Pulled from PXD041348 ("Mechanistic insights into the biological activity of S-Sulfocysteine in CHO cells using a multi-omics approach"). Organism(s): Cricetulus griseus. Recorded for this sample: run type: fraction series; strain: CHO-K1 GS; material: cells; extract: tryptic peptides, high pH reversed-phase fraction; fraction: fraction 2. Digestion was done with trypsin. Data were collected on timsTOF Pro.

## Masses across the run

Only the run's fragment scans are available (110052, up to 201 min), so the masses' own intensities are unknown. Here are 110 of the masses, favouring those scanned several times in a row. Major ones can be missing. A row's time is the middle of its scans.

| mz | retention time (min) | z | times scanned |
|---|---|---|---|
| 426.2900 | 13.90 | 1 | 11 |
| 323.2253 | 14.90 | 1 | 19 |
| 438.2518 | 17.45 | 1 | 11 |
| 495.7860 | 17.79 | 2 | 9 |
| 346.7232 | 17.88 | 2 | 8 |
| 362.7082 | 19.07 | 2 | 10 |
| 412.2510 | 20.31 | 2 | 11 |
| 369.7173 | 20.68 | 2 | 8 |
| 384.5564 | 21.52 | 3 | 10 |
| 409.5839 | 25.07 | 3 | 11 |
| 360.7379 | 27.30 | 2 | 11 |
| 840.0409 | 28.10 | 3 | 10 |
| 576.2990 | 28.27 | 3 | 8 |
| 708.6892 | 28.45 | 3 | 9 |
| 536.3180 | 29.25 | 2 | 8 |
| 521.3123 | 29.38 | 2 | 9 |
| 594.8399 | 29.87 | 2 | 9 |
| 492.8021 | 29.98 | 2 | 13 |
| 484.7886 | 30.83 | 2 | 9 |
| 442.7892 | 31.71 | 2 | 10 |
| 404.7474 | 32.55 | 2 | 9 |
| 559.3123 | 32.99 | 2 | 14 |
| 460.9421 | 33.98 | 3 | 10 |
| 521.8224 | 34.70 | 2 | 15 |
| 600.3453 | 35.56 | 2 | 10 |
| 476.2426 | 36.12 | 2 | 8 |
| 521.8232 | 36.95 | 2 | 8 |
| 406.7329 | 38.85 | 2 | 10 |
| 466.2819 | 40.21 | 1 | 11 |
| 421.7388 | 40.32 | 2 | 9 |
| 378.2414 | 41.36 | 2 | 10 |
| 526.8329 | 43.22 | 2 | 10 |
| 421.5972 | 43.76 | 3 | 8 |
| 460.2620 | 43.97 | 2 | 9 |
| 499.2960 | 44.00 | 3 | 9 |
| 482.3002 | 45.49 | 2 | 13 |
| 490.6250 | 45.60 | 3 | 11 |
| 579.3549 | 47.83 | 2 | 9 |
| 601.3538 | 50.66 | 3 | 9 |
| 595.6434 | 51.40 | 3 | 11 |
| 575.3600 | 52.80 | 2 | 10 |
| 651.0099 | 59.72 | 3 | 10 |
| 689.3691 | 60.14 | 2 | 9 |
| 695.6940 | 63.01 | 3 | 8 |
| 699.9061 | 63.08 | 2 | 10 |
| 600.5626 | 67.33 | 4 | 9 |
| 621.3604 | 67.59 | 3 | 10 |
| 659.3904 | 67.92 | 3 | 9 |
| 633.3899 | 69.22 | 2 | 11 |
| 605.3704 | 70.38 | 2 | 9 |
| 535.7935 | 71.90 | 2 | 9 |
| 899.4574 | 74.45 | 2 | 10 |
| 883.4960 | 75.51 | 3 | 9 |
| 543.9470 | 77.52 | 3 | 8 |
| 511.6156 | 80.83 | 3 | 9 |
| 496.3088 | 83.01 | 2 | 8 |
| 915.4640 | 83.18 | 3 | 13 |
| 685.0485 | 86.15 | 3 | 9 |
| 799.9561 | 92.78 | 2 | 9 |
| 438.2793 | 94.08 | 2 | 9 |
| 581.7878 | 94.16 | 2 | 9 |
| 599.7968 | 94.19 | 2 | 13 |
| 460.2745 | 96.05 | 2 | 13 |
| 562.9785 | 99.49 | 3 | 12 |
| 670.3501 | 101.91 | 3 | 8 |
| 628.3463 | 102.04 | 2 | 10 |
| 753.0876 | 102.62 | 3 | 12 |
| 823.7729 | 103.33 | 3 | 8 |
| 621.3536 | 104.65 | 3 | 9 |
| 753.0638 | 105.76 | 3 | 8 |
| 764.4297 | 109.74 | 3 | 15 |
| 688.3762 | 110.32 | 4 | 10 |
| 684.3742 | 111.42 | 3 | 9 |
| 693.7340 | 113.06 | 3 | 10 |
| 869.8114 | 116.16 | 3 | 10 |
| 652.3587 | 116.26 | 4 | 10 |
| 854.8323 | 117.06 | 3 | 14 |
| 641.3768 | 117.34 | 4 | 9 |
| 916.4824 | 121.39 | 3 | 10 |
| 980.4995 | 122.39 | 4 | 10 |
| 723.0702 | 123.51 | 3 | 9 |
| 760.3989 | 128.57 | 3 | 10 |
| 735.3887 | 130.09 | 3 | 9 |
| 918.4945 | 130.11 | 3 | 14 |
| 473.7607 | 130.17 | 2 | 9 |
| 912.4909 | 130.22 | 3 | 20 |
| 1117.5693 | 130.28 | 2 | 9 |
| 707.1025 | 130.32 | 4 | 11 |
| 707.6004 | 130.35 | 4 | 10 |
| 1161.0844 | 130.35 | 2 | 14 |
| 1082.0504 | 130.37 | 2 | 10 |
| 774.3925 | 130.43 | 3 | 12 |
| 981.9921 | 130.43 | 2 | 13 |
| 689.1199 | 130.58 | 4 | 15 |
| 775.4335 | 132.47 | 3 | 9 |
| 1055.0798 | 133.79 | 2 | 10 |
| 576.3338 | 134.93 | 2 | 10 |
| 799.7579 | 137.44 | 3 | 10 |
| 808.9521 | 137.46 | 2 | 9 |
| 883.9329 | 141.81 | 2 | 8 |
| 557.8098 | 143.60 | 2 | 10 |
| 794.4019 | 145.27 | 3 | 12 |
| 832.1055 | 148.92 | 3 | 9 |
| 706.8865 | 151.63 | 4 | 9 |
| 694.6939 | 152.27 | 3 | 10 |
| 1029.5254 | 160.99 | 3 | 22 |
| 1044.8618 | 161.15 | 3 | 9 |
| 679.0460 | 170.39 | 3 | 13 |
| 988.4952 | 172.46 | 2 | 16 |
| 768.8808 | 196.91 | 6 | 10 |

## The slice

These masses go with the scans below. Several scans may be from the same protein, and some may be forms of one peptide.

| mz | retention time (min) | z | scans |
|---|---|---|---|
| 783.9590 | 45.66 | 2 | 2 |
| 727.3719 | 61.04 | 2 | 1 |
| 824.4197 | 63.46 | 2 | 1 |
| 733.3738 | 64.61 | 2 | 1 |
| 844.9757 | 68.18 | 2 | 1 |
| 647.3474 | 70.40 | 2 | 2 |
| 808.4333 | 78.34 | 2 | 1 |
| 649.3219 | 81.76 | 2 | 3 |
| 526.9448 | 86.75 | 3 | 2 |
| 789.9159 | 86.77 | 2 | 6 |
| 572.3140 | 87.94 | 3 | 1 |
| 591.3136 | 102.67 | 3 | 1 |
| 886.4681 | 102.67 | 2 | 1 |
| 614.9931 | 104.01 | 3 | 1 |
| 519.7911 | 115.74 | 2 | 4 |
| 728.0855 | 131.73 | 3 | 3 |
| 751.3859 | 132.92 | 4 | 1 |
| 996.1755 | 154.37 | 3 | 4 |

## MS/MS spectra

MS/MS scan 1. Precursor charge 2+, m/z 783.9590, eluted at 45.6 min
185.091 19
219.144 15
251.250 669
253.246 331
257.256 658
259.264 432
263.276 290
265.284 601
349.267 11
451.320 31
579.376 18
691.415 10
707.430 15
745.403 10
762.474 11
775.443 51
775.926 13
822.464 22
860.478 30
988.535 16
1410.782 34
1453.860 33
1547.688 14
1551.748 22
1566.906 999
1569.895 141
Best candidate: [Acetyl]-AAQK[TMTpro]DQQK[TMTpro]
Reliability: 90%
Protein: PRA1 family protein (Rabac1, A0A8C2MWC7)
Peaks accounted for: 185.091 b(2), 451.320 y(1), 579.376 y(2), 707.430 y(3), 775.443 p-NH3++, 822.464 y(4), 860.478 b(5), 988.535 b(6), 1453.860 y(7), 1566.906 p

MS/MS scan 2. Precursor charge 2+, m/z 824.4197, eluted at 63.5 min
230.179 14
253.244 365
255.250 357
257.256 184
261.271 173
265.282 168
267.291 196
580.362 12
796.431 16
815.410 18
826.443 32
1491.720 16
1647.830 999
Best candidate: [TMTpro]-GC[Carbamidomethyl]C[Carbamidomethyl]GLSEEK[TMTpro]
Reliability: 75%
Also possible: another sequence or form (25%)
Protein: Thioredoxin reductase 1, cytoplasmic (A0A8C2M8P0), if the peptide is right
Peaks accounted for: 580.362 y(2), 796.431 y(4), 815.410 p-H2O++, 1647.830 p

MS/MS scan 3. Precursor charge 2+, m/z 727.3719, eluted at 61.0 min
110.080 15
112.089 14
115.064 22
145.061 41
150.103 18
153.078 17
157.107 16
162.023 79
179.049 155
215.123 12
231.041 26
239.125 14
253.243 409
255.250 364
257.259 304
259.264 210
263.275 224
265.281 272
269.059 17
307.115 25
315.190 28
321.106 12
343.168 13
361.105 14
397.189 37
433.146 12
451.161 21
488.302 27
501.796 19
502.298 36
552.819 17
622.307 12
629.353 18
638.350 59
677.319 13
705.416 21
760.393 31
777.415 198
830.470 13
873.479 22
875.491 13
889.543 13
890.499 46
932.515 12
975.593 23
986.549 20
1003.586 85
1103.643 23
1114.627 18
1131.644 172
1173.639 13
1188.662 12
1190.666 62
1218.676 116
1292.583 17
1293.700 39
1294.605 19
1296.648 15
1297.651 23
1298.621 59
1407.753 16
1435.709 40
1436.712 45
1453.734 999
Best candidate: [TMTpro]-RSGGDILQSGC[Carbamidomethyl]
Reliability: 99%
Protein: Thioredoxin reductase 1, cytoplasmic (A0A8C2M8P0)
Peaks accounted for: 179.049 y(1), 433.146 y(4)-H2O, 451.161 y(4), 502.298 b(7)++, 629.353 b(10)-H2O++, 638.350 b(10)++, 677.319 y(6), 760.393 b(5)-NH3, 777.415 b(5), 873.479 b(6)-NH3, 890.499 b(6), 975.593 a(7), 986.549 b(7)-NH3, 1003.586 b(7), 1103.643 a(8), 1114.627 b(8)-NH3, 1131.644 b(8), 1218.676 b(9), 1453.734 p

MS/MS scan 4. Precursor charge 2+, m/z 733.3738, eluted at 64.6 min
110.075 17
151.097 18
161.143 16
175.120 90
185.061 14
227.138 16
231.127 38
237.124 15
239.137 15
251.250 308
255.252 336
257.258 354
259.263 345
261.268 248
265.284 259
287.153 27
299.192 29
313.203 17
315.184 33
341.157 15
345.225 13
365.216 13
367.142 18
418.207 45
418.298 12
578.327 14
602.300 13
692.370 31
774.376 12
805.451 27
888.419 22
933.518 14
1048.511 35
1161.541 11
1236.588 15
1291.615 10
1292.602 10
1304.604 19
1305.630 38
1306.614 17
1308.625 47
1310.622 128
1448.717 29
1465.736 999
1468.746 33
Best candidate: [TMTpro]-IC[Carbamidomethyl]NLQDNER
Reliability: 90%
Protein: Thioredoxin reductase 1, cytoplasmic (A0A8C2M8P0)
Peaks accounted for: 175.120 y(1), 418.207 y(3), 418.298 b(1), 578.327 b(2), 692.370 b(3), 774.376 y(6), 805.451 b(4), 888.419 y(7), 933.518 b(5), 1291.615 b(8), 1465.736 p

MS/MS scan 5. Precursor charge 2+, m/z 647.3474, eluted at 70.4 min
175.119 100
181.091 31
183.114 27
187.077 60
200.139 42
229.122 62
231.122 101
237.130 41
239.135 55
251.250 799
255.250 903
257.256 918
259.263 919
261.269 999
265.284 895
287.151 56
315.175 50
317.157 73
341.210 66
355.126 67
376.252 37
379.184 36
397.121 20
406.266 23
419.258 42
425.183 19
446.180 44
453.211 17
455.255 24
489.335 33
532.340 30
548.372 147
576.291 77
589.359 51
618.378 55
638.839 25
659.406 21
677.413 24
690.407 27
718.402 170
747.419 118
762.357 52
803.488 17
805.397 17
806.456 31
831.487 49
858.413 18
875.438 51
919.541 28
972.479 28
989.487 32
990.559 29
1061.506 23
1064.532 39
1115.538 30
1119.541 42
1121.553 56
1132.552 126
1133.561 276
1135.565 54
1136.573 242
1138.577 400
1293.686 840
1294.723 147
Best candidate: [TMTpro]-NLGELC[Carbamidomethyl]QR
Reliability: 90%
Protein: PRA1 family protein (Rabac1, A0A8C2MWC7)
Peaks accounted for: 175.119 y(1), 419.258 b(1), 446.180 y(3)-NH3, 532.340 b(2), 576.291 y(4), 589.359 b(3), 638.839 p-NH3++, 690.407 a(4), 718.402 b(4), 762.357 y(6), 803.488 a(5), 831.487 b(5), 858.413 y(7)-NH3, 875.438 y(7), 1293.686 p

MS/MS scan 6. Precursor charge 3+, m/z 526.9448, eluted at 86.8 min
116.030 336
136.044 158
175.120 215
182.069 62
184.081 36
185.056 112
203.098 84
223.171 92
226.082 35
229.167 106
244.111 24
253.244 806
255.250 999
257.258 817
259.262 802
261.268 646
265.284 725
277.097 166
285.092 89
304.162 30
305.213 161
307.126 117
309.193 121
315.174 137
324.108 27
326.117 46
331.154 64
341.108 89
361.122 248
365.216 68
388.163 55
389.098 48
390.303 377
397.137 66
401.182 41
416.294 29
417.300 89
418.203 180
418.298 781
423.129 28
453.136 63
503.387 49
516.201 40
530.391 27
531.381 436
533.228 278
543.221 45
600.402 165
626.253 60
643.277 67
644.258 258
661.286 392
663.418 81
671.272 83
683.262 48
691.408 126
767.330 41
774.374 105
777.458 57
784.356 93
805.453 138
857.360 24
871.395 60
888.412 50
Compared with scan 4, this peptide measures about 113.08 Da heavier. Shared peaks include that scan's b(1), y(1), y(3), y(6) and y(7). Shifted by that mass: that scan's b(2) to 691.408 (b(3) here), b(3) to 805.453 (b(4) here).
Best candidate: [TMTpro]-IIC[Carbamidomethyl]NLQDNER
Reliability: 99%
Protein: Thioredoxin reductase 1, cytoplasmic (A0A8C2M8P0)
Peaks accounted for: 175.120 y(1), 304.162 y(2), 305.213 cleaved tag, 331.154 y(5)++, 388.163 IC[Carbamidomethyl]N internal, 390.303 a(1), 401.182 y(3)-NH3, 418.203 y(3), 418.298 b(1), 503.387 a(2), 516.201 y(4)-NH3, 531.381 b(2), 533.228 y(4), 643.277 y(5)-H2O, 644.258 y(5)-NH3, 661.286 y(5), 663.418 a(3), 691.408 b(3), 774.374 y(6), 777.458 a(4), 805.453 b(4), 871.395 y(7)-NH3, 888.412 y(7)

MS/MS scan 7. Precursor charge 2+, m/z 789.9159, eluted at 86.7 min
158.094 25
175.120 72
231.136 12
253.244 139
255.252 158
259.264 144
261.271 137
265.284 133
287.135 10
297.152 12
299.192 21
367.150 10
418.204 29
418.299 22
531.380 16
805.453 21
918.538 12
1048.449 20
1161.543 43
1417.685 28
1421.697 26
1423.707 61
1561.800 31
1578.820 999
Same neutral mass as scan 6, at another charge and at about the same time. Recurring here: that scan's b(1), b(2), b(4), y(1) and y(3).
Best candidate: [TMTpro]-IIC[Carbamidomethyl]NLQDNER
Reliability: 90%
Protein: Thioredoxin reductase 1, cytoplasmic (A0A8C2M8P0)
Peaks accounted for: 158.094 y(1)-NH3, 175.120 y(1), 287.135 y(2)-NH3, 418.204 y(3), 418.299 b(1), 531.380 b(2), 805.453 b(4), 918.538 b(5), 1048.449 y(8), 1161.543 y(9), 1578.820 p

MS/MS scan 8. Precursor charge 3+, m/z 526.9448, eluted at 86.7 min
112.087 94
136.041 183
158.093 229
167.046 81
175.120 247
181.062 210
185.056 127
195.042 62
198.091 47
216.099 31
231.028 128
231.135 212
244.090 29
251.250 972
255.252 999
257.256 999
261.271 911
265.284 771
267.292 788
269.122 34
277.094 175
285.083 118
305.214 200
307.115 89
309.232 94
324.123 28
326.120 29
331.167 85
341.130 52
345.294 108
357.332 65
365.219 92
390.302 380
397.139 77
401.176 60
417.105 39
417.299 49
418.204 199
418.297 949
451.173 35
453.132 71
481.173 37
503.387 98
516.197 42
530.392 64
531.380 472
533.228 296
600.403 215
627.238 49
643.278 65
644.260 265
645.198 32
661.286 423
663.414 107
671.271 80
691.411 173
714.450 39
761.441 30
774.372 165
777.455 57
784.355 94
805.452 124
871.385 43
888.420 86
The same precursor as scan 6 and at about the same time. Shared peaks include scan 6's b(3), b(4), y(1), y(3), y(4), y(5), y(6) and y(7).
Best candidate: [TMTpro]-IIC[Carbamidomethyl]NLQDNER
Reliability: 99%
Protein: Thioredoxin reductase 1, cytoplasmic (A0A8C2M8P0)
Peaks accounted for: 112.087 imm R-NH3, 158.093 y(1)-NH3, 175.120 y(1), 305.214 cleaved tag, 390.302 a(1), 401.176 y(3)-NH3, 418.204 y(3), 418.297 b(1), 503.387 a(2), 516.197 y(4)-NH3, 531.380 b(2), 533.228 y(4), 643.278 y(5)-H2O, 644.260 y(5)-NH3, 661.286 y(5), 663.414 a(3), 691.411 b(3), 774.372 y(6), 777.455 a(4), 805.452 b(4), 871.385 y(7)-NH3, 888.420 y(7)

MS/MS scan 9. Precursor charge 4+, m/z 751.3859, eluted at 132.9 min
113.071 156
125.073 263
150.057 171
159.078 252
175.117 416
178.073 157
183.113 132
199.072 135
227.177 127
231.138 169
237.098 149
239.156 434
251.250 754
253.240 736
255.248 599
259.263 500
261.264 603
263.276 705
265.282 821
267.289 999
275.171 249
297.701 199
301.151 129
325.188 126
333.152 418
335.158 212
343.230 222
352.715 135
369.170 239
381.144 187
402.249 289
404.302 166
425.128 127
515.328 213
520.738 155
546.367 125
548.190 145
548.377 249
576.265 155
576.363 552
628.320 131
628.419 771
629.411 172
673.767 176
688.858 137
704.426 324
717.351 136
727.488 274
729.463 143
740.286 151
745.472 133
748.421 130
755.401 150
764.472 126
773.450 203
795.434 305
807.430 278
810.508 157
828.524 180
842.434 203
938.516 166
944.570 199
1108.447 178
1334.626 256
Best candidate: [TMTpro]-VTAQSTNSEETM[Oxidation]QGEFNTVLLAVGR
Reliability: 90%
Protein: Thioredoxin reductase 1, cytoplasmic (A0A8C2M8P0)
Peaks accounted for: 175.117 y(1), 301.151 TAQ internal, 402.249 y(4), 515.328 y(5), 548.377 a(3), 576.363 b(3), 628.419 y(6), 704.426 b(4), 727.488 y(7), 773.450 b(5)-H2O, 810.508 y(8)-H2O, 828.524 y(8), 1334.626 b(10)-NH3

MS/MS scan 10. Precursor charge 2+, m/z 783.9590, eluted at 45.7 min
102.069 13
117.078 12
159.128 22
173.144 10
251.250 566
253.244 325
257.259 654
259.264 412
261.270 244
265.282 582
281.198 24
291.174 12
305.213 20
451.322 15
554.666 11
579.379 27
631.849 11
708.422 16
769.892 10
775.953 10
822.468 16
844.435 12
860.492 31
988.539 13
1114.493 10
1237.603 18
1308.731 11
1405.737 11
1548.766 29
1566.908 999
The same precursor as scan 1 and at about the same time. The peaks in common include scan 1's b(5), b(6), y(1), y(2) and y(4).
Best candidate: [Acetyl]-AAQK[TMTpro]DQQK[TMTpro]
Reliability: 90%
Protein: PRA1 family protein (Rabac1, A0A8C2MWC7)
Peaks accounted for: 305.213 cleaved tag, 451.322 y(1), 579.379 y(2), 822.468 y(4), 860.492 b(5), 988.539 b(6), 1566.908 p

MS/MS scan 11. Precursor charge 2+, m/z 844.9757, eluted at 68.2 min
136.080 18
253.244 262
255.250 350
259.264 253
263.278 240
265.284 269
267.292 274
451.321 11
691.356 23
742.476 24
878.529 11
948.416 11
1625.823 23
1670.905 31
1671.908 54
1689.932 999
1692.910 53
Best candidate: [TMTpro]-SYQQGQLEK[TMTpro]
Reliability: 70%
Also possible: another sequence or form (30%)
Protein: Thioredoxin reductase 1, cytoplasmic (A0A8C2M8P0), if the peptide is right
Peaks accounted for: 451.321 y(1), 878.529 y(5)

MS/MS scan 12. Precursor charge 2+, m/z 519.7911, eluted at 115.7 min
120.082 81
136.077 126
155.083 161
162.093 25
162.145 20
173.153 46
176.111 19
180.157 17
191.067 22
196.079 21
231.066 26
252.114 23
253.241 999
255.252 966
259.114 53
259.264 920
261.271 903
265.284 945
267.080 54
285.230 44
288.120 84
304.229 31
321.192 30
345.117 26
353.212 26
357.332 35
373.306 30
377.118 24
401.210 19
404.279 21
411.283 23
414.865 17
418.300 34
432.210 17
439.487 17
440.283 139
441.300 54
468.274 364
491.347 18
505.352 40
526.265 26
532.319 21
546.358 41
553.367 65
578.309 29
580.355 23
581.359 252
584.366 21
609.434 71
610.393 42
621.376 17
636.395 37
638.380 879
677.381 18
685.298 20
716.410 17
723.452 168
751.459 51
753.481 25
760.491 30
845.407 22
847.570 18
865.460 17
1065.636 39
Best candidate: [TMTpro]-YLGIPGD
Reliability: 95%
Protein: Thioredoxin reductase 1, cytoplasmic (A0A8C2M8P0)
Peaks accounted for: 136.077 imm Y, 191.067 y(2), 288.120 y(3), 401.210 y(4), 440.283 a(1), 468.274 b(1), 553.367 a(2), 581.359 b(2), 610.393 a(3), 638.380 b(3), 751.459 b(4)

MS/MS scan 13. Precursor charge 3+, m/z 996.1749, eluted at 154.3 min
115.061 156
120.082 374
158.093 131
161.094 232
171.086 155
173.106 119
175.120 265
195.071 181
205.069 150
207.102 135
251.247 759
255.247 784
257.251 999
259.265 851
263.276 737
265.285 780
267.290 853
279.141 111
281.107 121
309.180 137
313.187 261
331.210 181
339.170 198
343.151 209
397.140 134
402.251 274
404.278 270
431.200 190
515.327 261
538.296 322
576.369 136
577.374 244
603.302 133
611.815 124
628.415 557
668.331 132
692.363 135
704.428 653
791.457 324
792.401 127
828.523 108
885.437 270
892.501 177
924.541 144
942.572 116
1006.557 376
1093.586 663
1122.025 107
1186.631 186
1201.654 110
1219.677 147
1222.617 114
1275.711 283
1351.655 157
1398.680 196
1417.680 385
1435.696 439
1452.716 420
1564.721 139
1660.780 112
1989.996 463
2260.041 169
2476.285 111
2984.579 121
Against scan 9, the neutral mass is about 16.01 Da lighter. Recurring here: that scan's b(3), b(4), y(1), y(4), y(5), y(6) and y(8).
Best candidate: [TMTpro]-VTAQSTNSEETMQGEFNTVLLAVGR
Reliability: 99%
Protein: Thioredoxin reductase 1, cytoplasmic (A0A8C2M8P0)
Peaks accounted for: 120.082 imm F, 158.093 y(1)-NH3, 175.120 y(1), 331.210 y(3), 402.251 y(4), 404.278 b(1), 515.327 y(5), 576.369 b(3), 628.415 y(6), 704.428 b(4), 791.457 b(5), 828.523 y(8), 892.501 b(6), 942.572 y(9), 1006.557 b(7), 1093.586 b(8), 1201.654 y(11)-NH3, 1222.617 b(9), 1275.711 y(12), 1351.655 b(10), 1435.696 b(11)-NH3, 1452.716 b(11), 2260.041 b(18)

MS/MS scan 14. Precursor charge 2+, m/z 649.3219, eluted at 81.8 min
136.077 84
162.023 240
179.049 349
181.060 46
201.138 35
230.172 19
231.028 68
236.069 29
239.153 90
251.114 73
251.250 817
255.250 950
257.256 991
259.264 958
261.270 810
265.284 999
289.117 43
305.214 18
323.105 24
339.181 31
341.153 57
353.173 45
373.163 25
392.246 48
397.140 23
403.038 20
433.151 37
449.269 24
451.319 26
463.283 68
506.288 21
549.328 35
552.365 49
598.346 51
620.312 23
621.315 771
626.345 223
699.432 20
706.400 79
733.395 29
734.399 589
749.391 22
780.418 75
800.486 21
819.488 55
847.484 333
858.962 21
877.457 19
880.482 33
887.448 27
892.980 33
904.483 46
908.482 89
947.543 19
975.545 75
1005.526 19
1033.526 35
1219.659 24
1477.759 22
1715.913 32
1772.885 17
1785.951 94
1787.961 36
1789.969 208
Relative to scan 3, the neutral mass is about 156.10 Da lighter. Recurring here: that scan's y(1). Moved by the same mass: scan 3's b(5) to 621.315 (b(4) here), b(6) to 734.399 (b(5) here), b(7) to 847.484 (b(6) here), b(8) to 975.545 (b(7) here).
Best candidate: [TMTpro]-SGGDILQSGC[Carbamidomethyl]
Reliability: 99%
Protein: Thioredoxin reductase 1, cytoplasmic (A0A8C2M8P0)
Peaks accounted for: 179.049 y(1), 236.069 y(2), 305.214 cleaved tag, 323.105 y(3), 392.246 b(1), 433.151 y(4)-H2O, 449.269 b(2), 506.288 b(3), 621.315 b(4), 706.400 a(5), 734.399 b(5), 819.488 a(6), 847.484 b(6), 947.543 a(7), 975.545 b(7)

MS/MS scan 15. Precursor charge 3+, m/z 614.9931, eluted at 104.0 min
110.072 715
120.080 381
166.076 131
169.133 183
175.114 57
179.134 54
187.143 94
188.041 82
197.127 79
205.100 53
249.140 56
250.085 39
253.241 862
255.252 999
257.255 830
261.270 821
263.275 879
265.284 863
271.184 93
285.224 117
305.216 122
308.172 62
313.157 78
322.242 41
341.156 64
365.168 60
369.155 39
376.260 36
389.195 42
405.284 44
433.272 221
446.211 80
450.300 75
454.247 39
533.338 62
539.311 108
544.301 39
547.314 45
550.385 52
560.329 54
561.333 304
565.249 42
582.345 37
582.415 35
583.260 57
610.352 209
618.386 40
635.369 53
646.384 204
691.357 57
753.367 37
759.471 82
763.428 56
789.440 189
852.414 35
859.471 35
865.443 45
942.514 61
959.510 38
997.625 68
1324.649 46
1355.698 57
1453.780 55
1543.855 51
Best candidate: [TMTpro]-QQLDSTIGIHPVC[Carbamidomethyl]A
Reliability: 85%
Also possible: another sequence or form (15%)
Protein: Thioredoxin reductase 1, cytoplasmic (A0A8C2M8P0)
Peaks accounted for: 110.072 imm H, 250.085 y(2), 305.216 cleaved tag, 405.284 a(1), 433.272 b(1), 446.211 y(4), 533.338 a(2), 544.301 b(2)-NH3, 561.333 b(2), 583.260 y(5), 753.367 y(7), 789.440 b(4), 959.510 b(6)-H2O

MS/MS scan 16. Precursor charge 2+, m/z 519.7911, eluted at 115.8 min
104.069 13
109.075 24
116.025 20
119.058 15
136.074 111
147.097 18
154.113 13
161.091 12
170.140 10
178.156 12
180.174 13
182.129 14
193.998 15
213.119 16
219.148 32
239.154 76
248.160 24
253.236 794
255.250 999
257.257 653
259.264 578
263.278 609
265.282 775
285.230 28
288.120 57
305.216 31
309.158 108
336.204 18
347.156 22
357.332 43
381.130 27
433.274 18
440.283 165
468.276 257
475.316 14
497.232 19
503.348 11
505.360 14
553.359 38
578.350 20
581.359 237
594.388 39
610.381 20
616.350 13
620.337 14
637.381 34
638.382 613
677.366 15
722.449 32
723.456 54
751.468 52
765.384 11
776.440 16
The same precursor as scan 12 and at about the same time. Recurring here: that scan's b(1), b(2), b(3), b(4) and y(3).
Best candidate: [TMTpro]-YLGIPGD
Reliability: 85%
Also possible: another sequence or form (15%)
Protein: Thioredoxin reductase 1, cytoplasmic (A0A8C2M8P0)
Peaks accounted for: 136.074 imm Y, 288.120 y(3), 305.216 cleaved tag, 440.283 a(1), 468.276 b(1), 553.359 a(2), 581.359 b(2), 610.381 a(3), 638.382 b(3), 751.468 b(4)

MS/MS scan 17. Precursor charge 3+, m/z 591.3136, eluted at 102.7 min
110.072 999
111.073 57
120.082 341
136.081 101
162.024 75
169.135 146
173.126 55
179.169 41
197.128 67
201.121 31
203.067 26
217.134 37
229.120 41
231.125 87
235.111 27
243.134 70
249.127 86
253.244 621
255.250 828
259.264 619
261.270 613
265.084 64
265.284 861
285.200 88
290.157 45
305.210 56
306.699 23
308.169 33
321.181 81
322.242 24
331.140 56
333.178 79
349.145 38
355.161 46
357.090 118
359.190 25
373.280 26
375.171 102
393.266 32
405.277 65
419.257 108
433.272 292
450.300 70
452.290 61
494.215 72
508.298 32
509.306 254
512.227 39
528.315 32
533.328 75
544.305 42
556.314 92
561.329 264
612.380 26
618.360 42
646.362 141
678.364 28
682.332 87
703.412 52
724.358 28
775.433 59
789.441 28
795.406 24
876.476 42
Relative to scan 15, this peptide measures about 71.04 Da lighter. The peaks in common include scan 15's b(1), b(2) and b(4). Shifted by that mass: that scan's y(4) to 375.171 (y(3) here), y(5) to 512.227 (y(4) here), y(7) to 682.332 (y(6) here).
Best candidate: [TMTpro]-QQLDSTIGIHPVC[Carbamidomethyl]
Reliability: 80%
Also possible: another sequence or form (20%)
Protein: Thioredoxin reductase 1, cytoplasmic (A0A8C2M8P0), if the peptide is right
Peaks accounted for: 110.072 imm H, 308.169 GIH internal, 359.190 STIG internal, 375.171 y(3), 405.277 a(1), 433.272 b(1), 494.215 y(4)-H2O, 512.227 y(4), 544.305 b(2)-NH3, 561.329 b(2), 682.332 y(6), 789.441 b(4), 876.476 b(5)

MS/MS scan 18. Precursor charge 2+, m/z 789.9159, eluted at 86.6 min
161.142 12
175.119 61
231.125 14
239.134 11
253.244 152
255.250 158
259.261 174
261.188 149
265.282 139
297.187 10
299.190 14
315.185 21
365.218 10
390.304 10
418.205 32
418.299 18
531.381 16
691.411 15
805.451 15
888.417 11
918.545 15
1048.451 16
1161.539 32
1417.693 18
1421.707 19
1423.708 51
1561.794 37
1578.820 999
The same precursor as scan 7 and at about the same time. Recurring here: scan 7's b(1), b(2), b(4), b(5), y(1), y(3), y(8) and y(9).
Best candidate: [TMTpro]-IIC[Carbamidomethyl]NLQDNER
Reliability: 90%
Protein: Thioredoxin reductase 1, cytoplasmic (A0A8C2M8P0)
Peaks accounted for: 175.119 y(1), 390.304 a(1), 418.205 y(3), 418.299 b(1), 531.381 b(2), 691.411 b(3), 805.451 b(4), 888.417 y(7), 918.545 b(5), 1048.451 y(8), 1161.539 y(9), 1578.820 p

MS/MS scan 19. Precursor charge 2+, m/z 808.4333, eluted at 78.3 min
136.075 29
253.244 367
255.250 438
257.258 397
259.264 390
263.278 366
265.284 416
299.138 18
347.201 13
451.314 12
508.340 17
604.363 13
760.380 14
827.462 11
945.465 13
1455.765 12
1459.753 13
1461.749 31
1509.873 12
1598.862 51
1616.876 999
Best candidate: [TMTpro]-YYENAYGK[TMTpro]
Reliability: 75%
Also possible: another sequence or form (25%)
Protein: Thioredoxin reductase 1, cytoplasmic (A0A8C2M8P0), if the peptide is right
Peaks accounted for: 136.075 imm Y, 451.314 y(1), 508.340 y(2), 760.380 b(3), 945.465 b(5)

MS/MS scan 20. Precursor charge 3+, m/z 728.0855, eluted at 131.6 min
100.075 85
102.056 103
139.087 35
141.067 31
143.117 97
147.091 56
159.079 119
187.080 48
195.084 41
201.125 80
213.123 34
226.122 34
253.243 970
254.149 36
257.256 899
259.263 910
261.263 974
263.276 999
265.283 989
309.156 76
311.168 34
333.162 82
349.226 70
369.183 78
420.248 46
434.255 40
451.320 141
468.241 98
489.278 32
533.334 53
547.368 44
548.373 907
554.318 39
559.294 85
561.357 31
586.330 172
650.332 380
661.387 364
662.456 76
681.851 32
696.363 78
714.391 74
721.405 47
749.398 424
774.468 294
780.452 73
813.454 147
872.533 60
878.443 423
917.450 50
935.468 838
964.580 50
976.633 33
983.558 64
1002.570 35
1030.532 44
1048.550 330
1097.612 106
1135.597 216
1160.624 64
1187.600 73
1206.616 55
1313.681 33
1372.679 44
Best candidate: [TMTpro]-DTEVEGLSATTLLPK[TMTpro]
Reliability: 99%
Protein: PRA1 family protein (Rabac1, A0A8C2MWC7)
Peaks accounted for: 102.056 imm E, 451.320 y(1), 548.373 y(2), 650.332 b(3), 721.405 a(4), 749.398 b(4), 878.443 b(5), 917.450 b(6)-H2O, 935.468 b(6), 976.633 y(6), 1030.532 b(7)-H2O, 1048.550 b(7), 1206.616 b(9)

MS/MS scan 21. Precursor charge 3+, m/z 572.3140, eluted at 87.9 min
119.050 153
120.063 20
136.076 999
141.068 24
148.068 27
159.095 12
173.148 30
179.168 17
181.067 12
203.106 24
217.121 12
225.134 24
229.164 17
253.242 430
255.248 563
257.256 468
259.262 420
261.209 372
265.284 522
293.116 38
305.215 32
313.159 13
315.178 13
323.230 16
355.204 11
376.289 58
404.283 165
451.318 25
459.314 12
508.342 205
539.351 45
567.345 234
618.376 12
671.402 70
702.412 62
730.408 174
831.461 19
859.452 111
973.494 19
Best candidate: [TMTpro]-VYYENAYGK[TMTpro]
Reliability: 99%
Protein: Thioredoxin reductase 1, cytoplasmic (A0A8C2M8P0)
Peaks accounted for: 136.076 imm Y, 305.215 cleaved tag, 376.289 a(1), 404.283 b(1), 451.318 y(1), 508.342 y(2), 539.351 a(2), 567.345 b(2), 671.402 y(3), 702.412 a(3), 730.408 b(3), 831.461 a(4), 859.452 b(4), 973.494 b(5)

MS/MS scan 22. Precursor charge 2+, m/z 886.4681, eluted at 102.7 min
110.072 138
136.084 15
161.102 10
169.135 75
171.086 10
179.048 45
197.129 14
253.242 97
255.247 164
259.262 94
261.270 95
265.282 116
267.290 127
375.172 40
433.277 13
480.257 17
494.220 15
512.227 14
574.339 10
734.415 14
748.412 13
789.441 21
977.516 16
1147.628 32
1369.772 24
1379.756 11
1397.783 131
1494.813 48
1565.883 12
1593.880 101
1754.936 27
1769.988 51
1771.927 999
Compared with scan 15, this peptide measures about 71.04 Da lighter. Shared peaks include that scan's b(1) and b(4). Shifted by that mass: that scan's y(2) to 179.048 (y(1) here), y(4) to 375.172 (y(3) here), y(5) to 512.227 (y(4) here).
Best candidate: [TMTpro]-QQLDSTIGIHPVC[Carbamidomethyl]
Reliability: 99%
Protein: Thioredoxin reductase 1, cytoplasmic (A0A8C2M8P0)
Peaks accounted for: 110.072 imm H, 179.048 y(1), 375.172 y(3), 433.277 b(1), 494.220 y(4)-H2O, 512.227 y(4), 789.441 b(4), 977.516 b(6), 1147.628 b(8), 1369.772 a(10), 1379.756 b(10)-H2O, 1397.783 b(10), 1494.813 b(11), 1565.883 a(12), 1593.880 b(12), 1771.927 p

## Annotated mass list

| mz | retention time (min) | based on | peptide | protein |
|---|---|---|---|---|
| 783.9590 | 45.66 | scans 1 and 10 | [Acetyl]-AAQK[TMTpro]DQQK[TMTpro] | Rabac1 |
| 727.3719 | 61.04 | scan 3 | [TMTpro]-RSGGDILQSGC[Carbamidomethyl] | Thioredoxin reductase 1, cytoplasmic (A0A8C2M8P0) |
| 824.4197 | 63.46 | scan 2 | [TMTpro]-GC[Carbamidomethyl]C[Carbamidomethyl]GLSEEK[TMTpro] (uncertain) | Thioredoxin reductase 1, cytoplasmic (A0A8C2M8P0), if the peptide is right |
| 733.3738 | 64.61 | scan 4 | [TMTpro]-IC[Carbamidomethyl]NLQDNER | Thioredoxin reductase 1, cytoplasmic (A0A8C2M8P0) |
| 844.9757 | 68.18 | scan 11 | [TMTpro]-SYQQGQLEK[TMTpro] (uncertain) | Thioredoxin reductase 1, cytoplasmic (A0A8C2M8P0), if the peptide is right |
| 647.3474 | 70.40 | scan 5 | [TMTpro]-NLGELC[Carbamidomethyl]QR | Rabac1 |
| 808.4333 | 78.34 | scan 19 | [TMTpro]-YYENAYGK[TMTpro] (uncertain) | Thioredoxin reductase 1, cytoplasmic (A0A8C2M8P0), if the peptide is right |
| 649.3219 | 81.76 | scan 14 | [TMTpro]-SGGDILQSGC[Carbamidomethyl] | Thioredoxin reductase 1, cytoplasmic (A0A8C2M8P0) |
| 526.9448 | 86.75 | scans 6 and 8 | [TMTpro]-IIC[Carbamidomethyl]NLQDNER | Thioredoxin reductase 1, cytoplasmic (A0A8C2M8P0) |
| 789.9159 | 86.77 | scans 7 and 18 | [TMTpro]-IIC[Carbamidomethyl]NLQDNER | Thioredoxin reductase 1, cytoplasmic (A0A8C2M8P0) |
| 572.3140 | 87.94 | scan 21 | [TMTpro]-VYYENAYGK[TMTpro] | Thioredoxin reductase 1, cytoplasmic (A0A8C2M8P0) |
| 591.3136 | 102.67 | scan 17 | [TMTpro]-QQLDSTIGIHPVC[Carbamidomethyl] (uncertain) | Thioredoxin reductase 1, cytoplasmic (A0A8C2M8P0), if the peptide is right |
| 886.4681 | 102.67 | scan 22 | [TMTpro]-QQLDSTIGIHPVC[Carbamidomethyl] | Thioredoxin reductase 1, cytoplasmic (A0A8C2M8P0) |
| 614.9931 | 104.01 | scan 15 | [TMTpro]-QQLDSTIGIHPVC[Carbamidomethyl]A | Thioredoxin reductase 1, cytoplasmic (A0A8C2M8P0) |
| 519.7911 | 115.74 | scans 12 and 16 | [TMTpro]-YLGIPGD | Thioredoxin reductase 1, cytoplasmic (A0A8C2M8P0) |
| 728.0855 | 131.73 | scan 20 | [TMTpro]-DTEVEGLSATTLLPK[TMTpro] | Rabac1 |
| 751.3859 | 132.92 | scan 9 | [TMTpro]-VTAQSTNSEETM[Oxidation]QGEFNTVLLAVGR | Thioredoxin reductase 1, cytoplasmic (A0A8C2M8P0) |
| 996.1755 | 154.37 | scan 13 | [TMTpro]-VTAQSTNSEETMQGEFNTVLLAVGR | Thioredoxin reductase 1, cytoplasmic (A0A8C2M8P0) |

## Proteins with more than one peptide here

- Scans 1, 5, 10 and 20: 3 peptides of PRA1 family protein (Rabac1, A0A8C2MWC7). These scans cover residues 2-24 and 59-66 of its 185 residues.
- Scans 3, 4, 6, 7, 8, 9, 12, 13, 14, 15, 16, 18, 21 and 22: 9 peptides of Thioredoxin reductase 1, cytoplasmic (A0A8C2M8P0). These scans cover residues 263-271, 305-311, 407-431, 563-572, 601-614 and 625-635 of its 635 residues. Scans 2, 11, 17 and 19 may belong here too.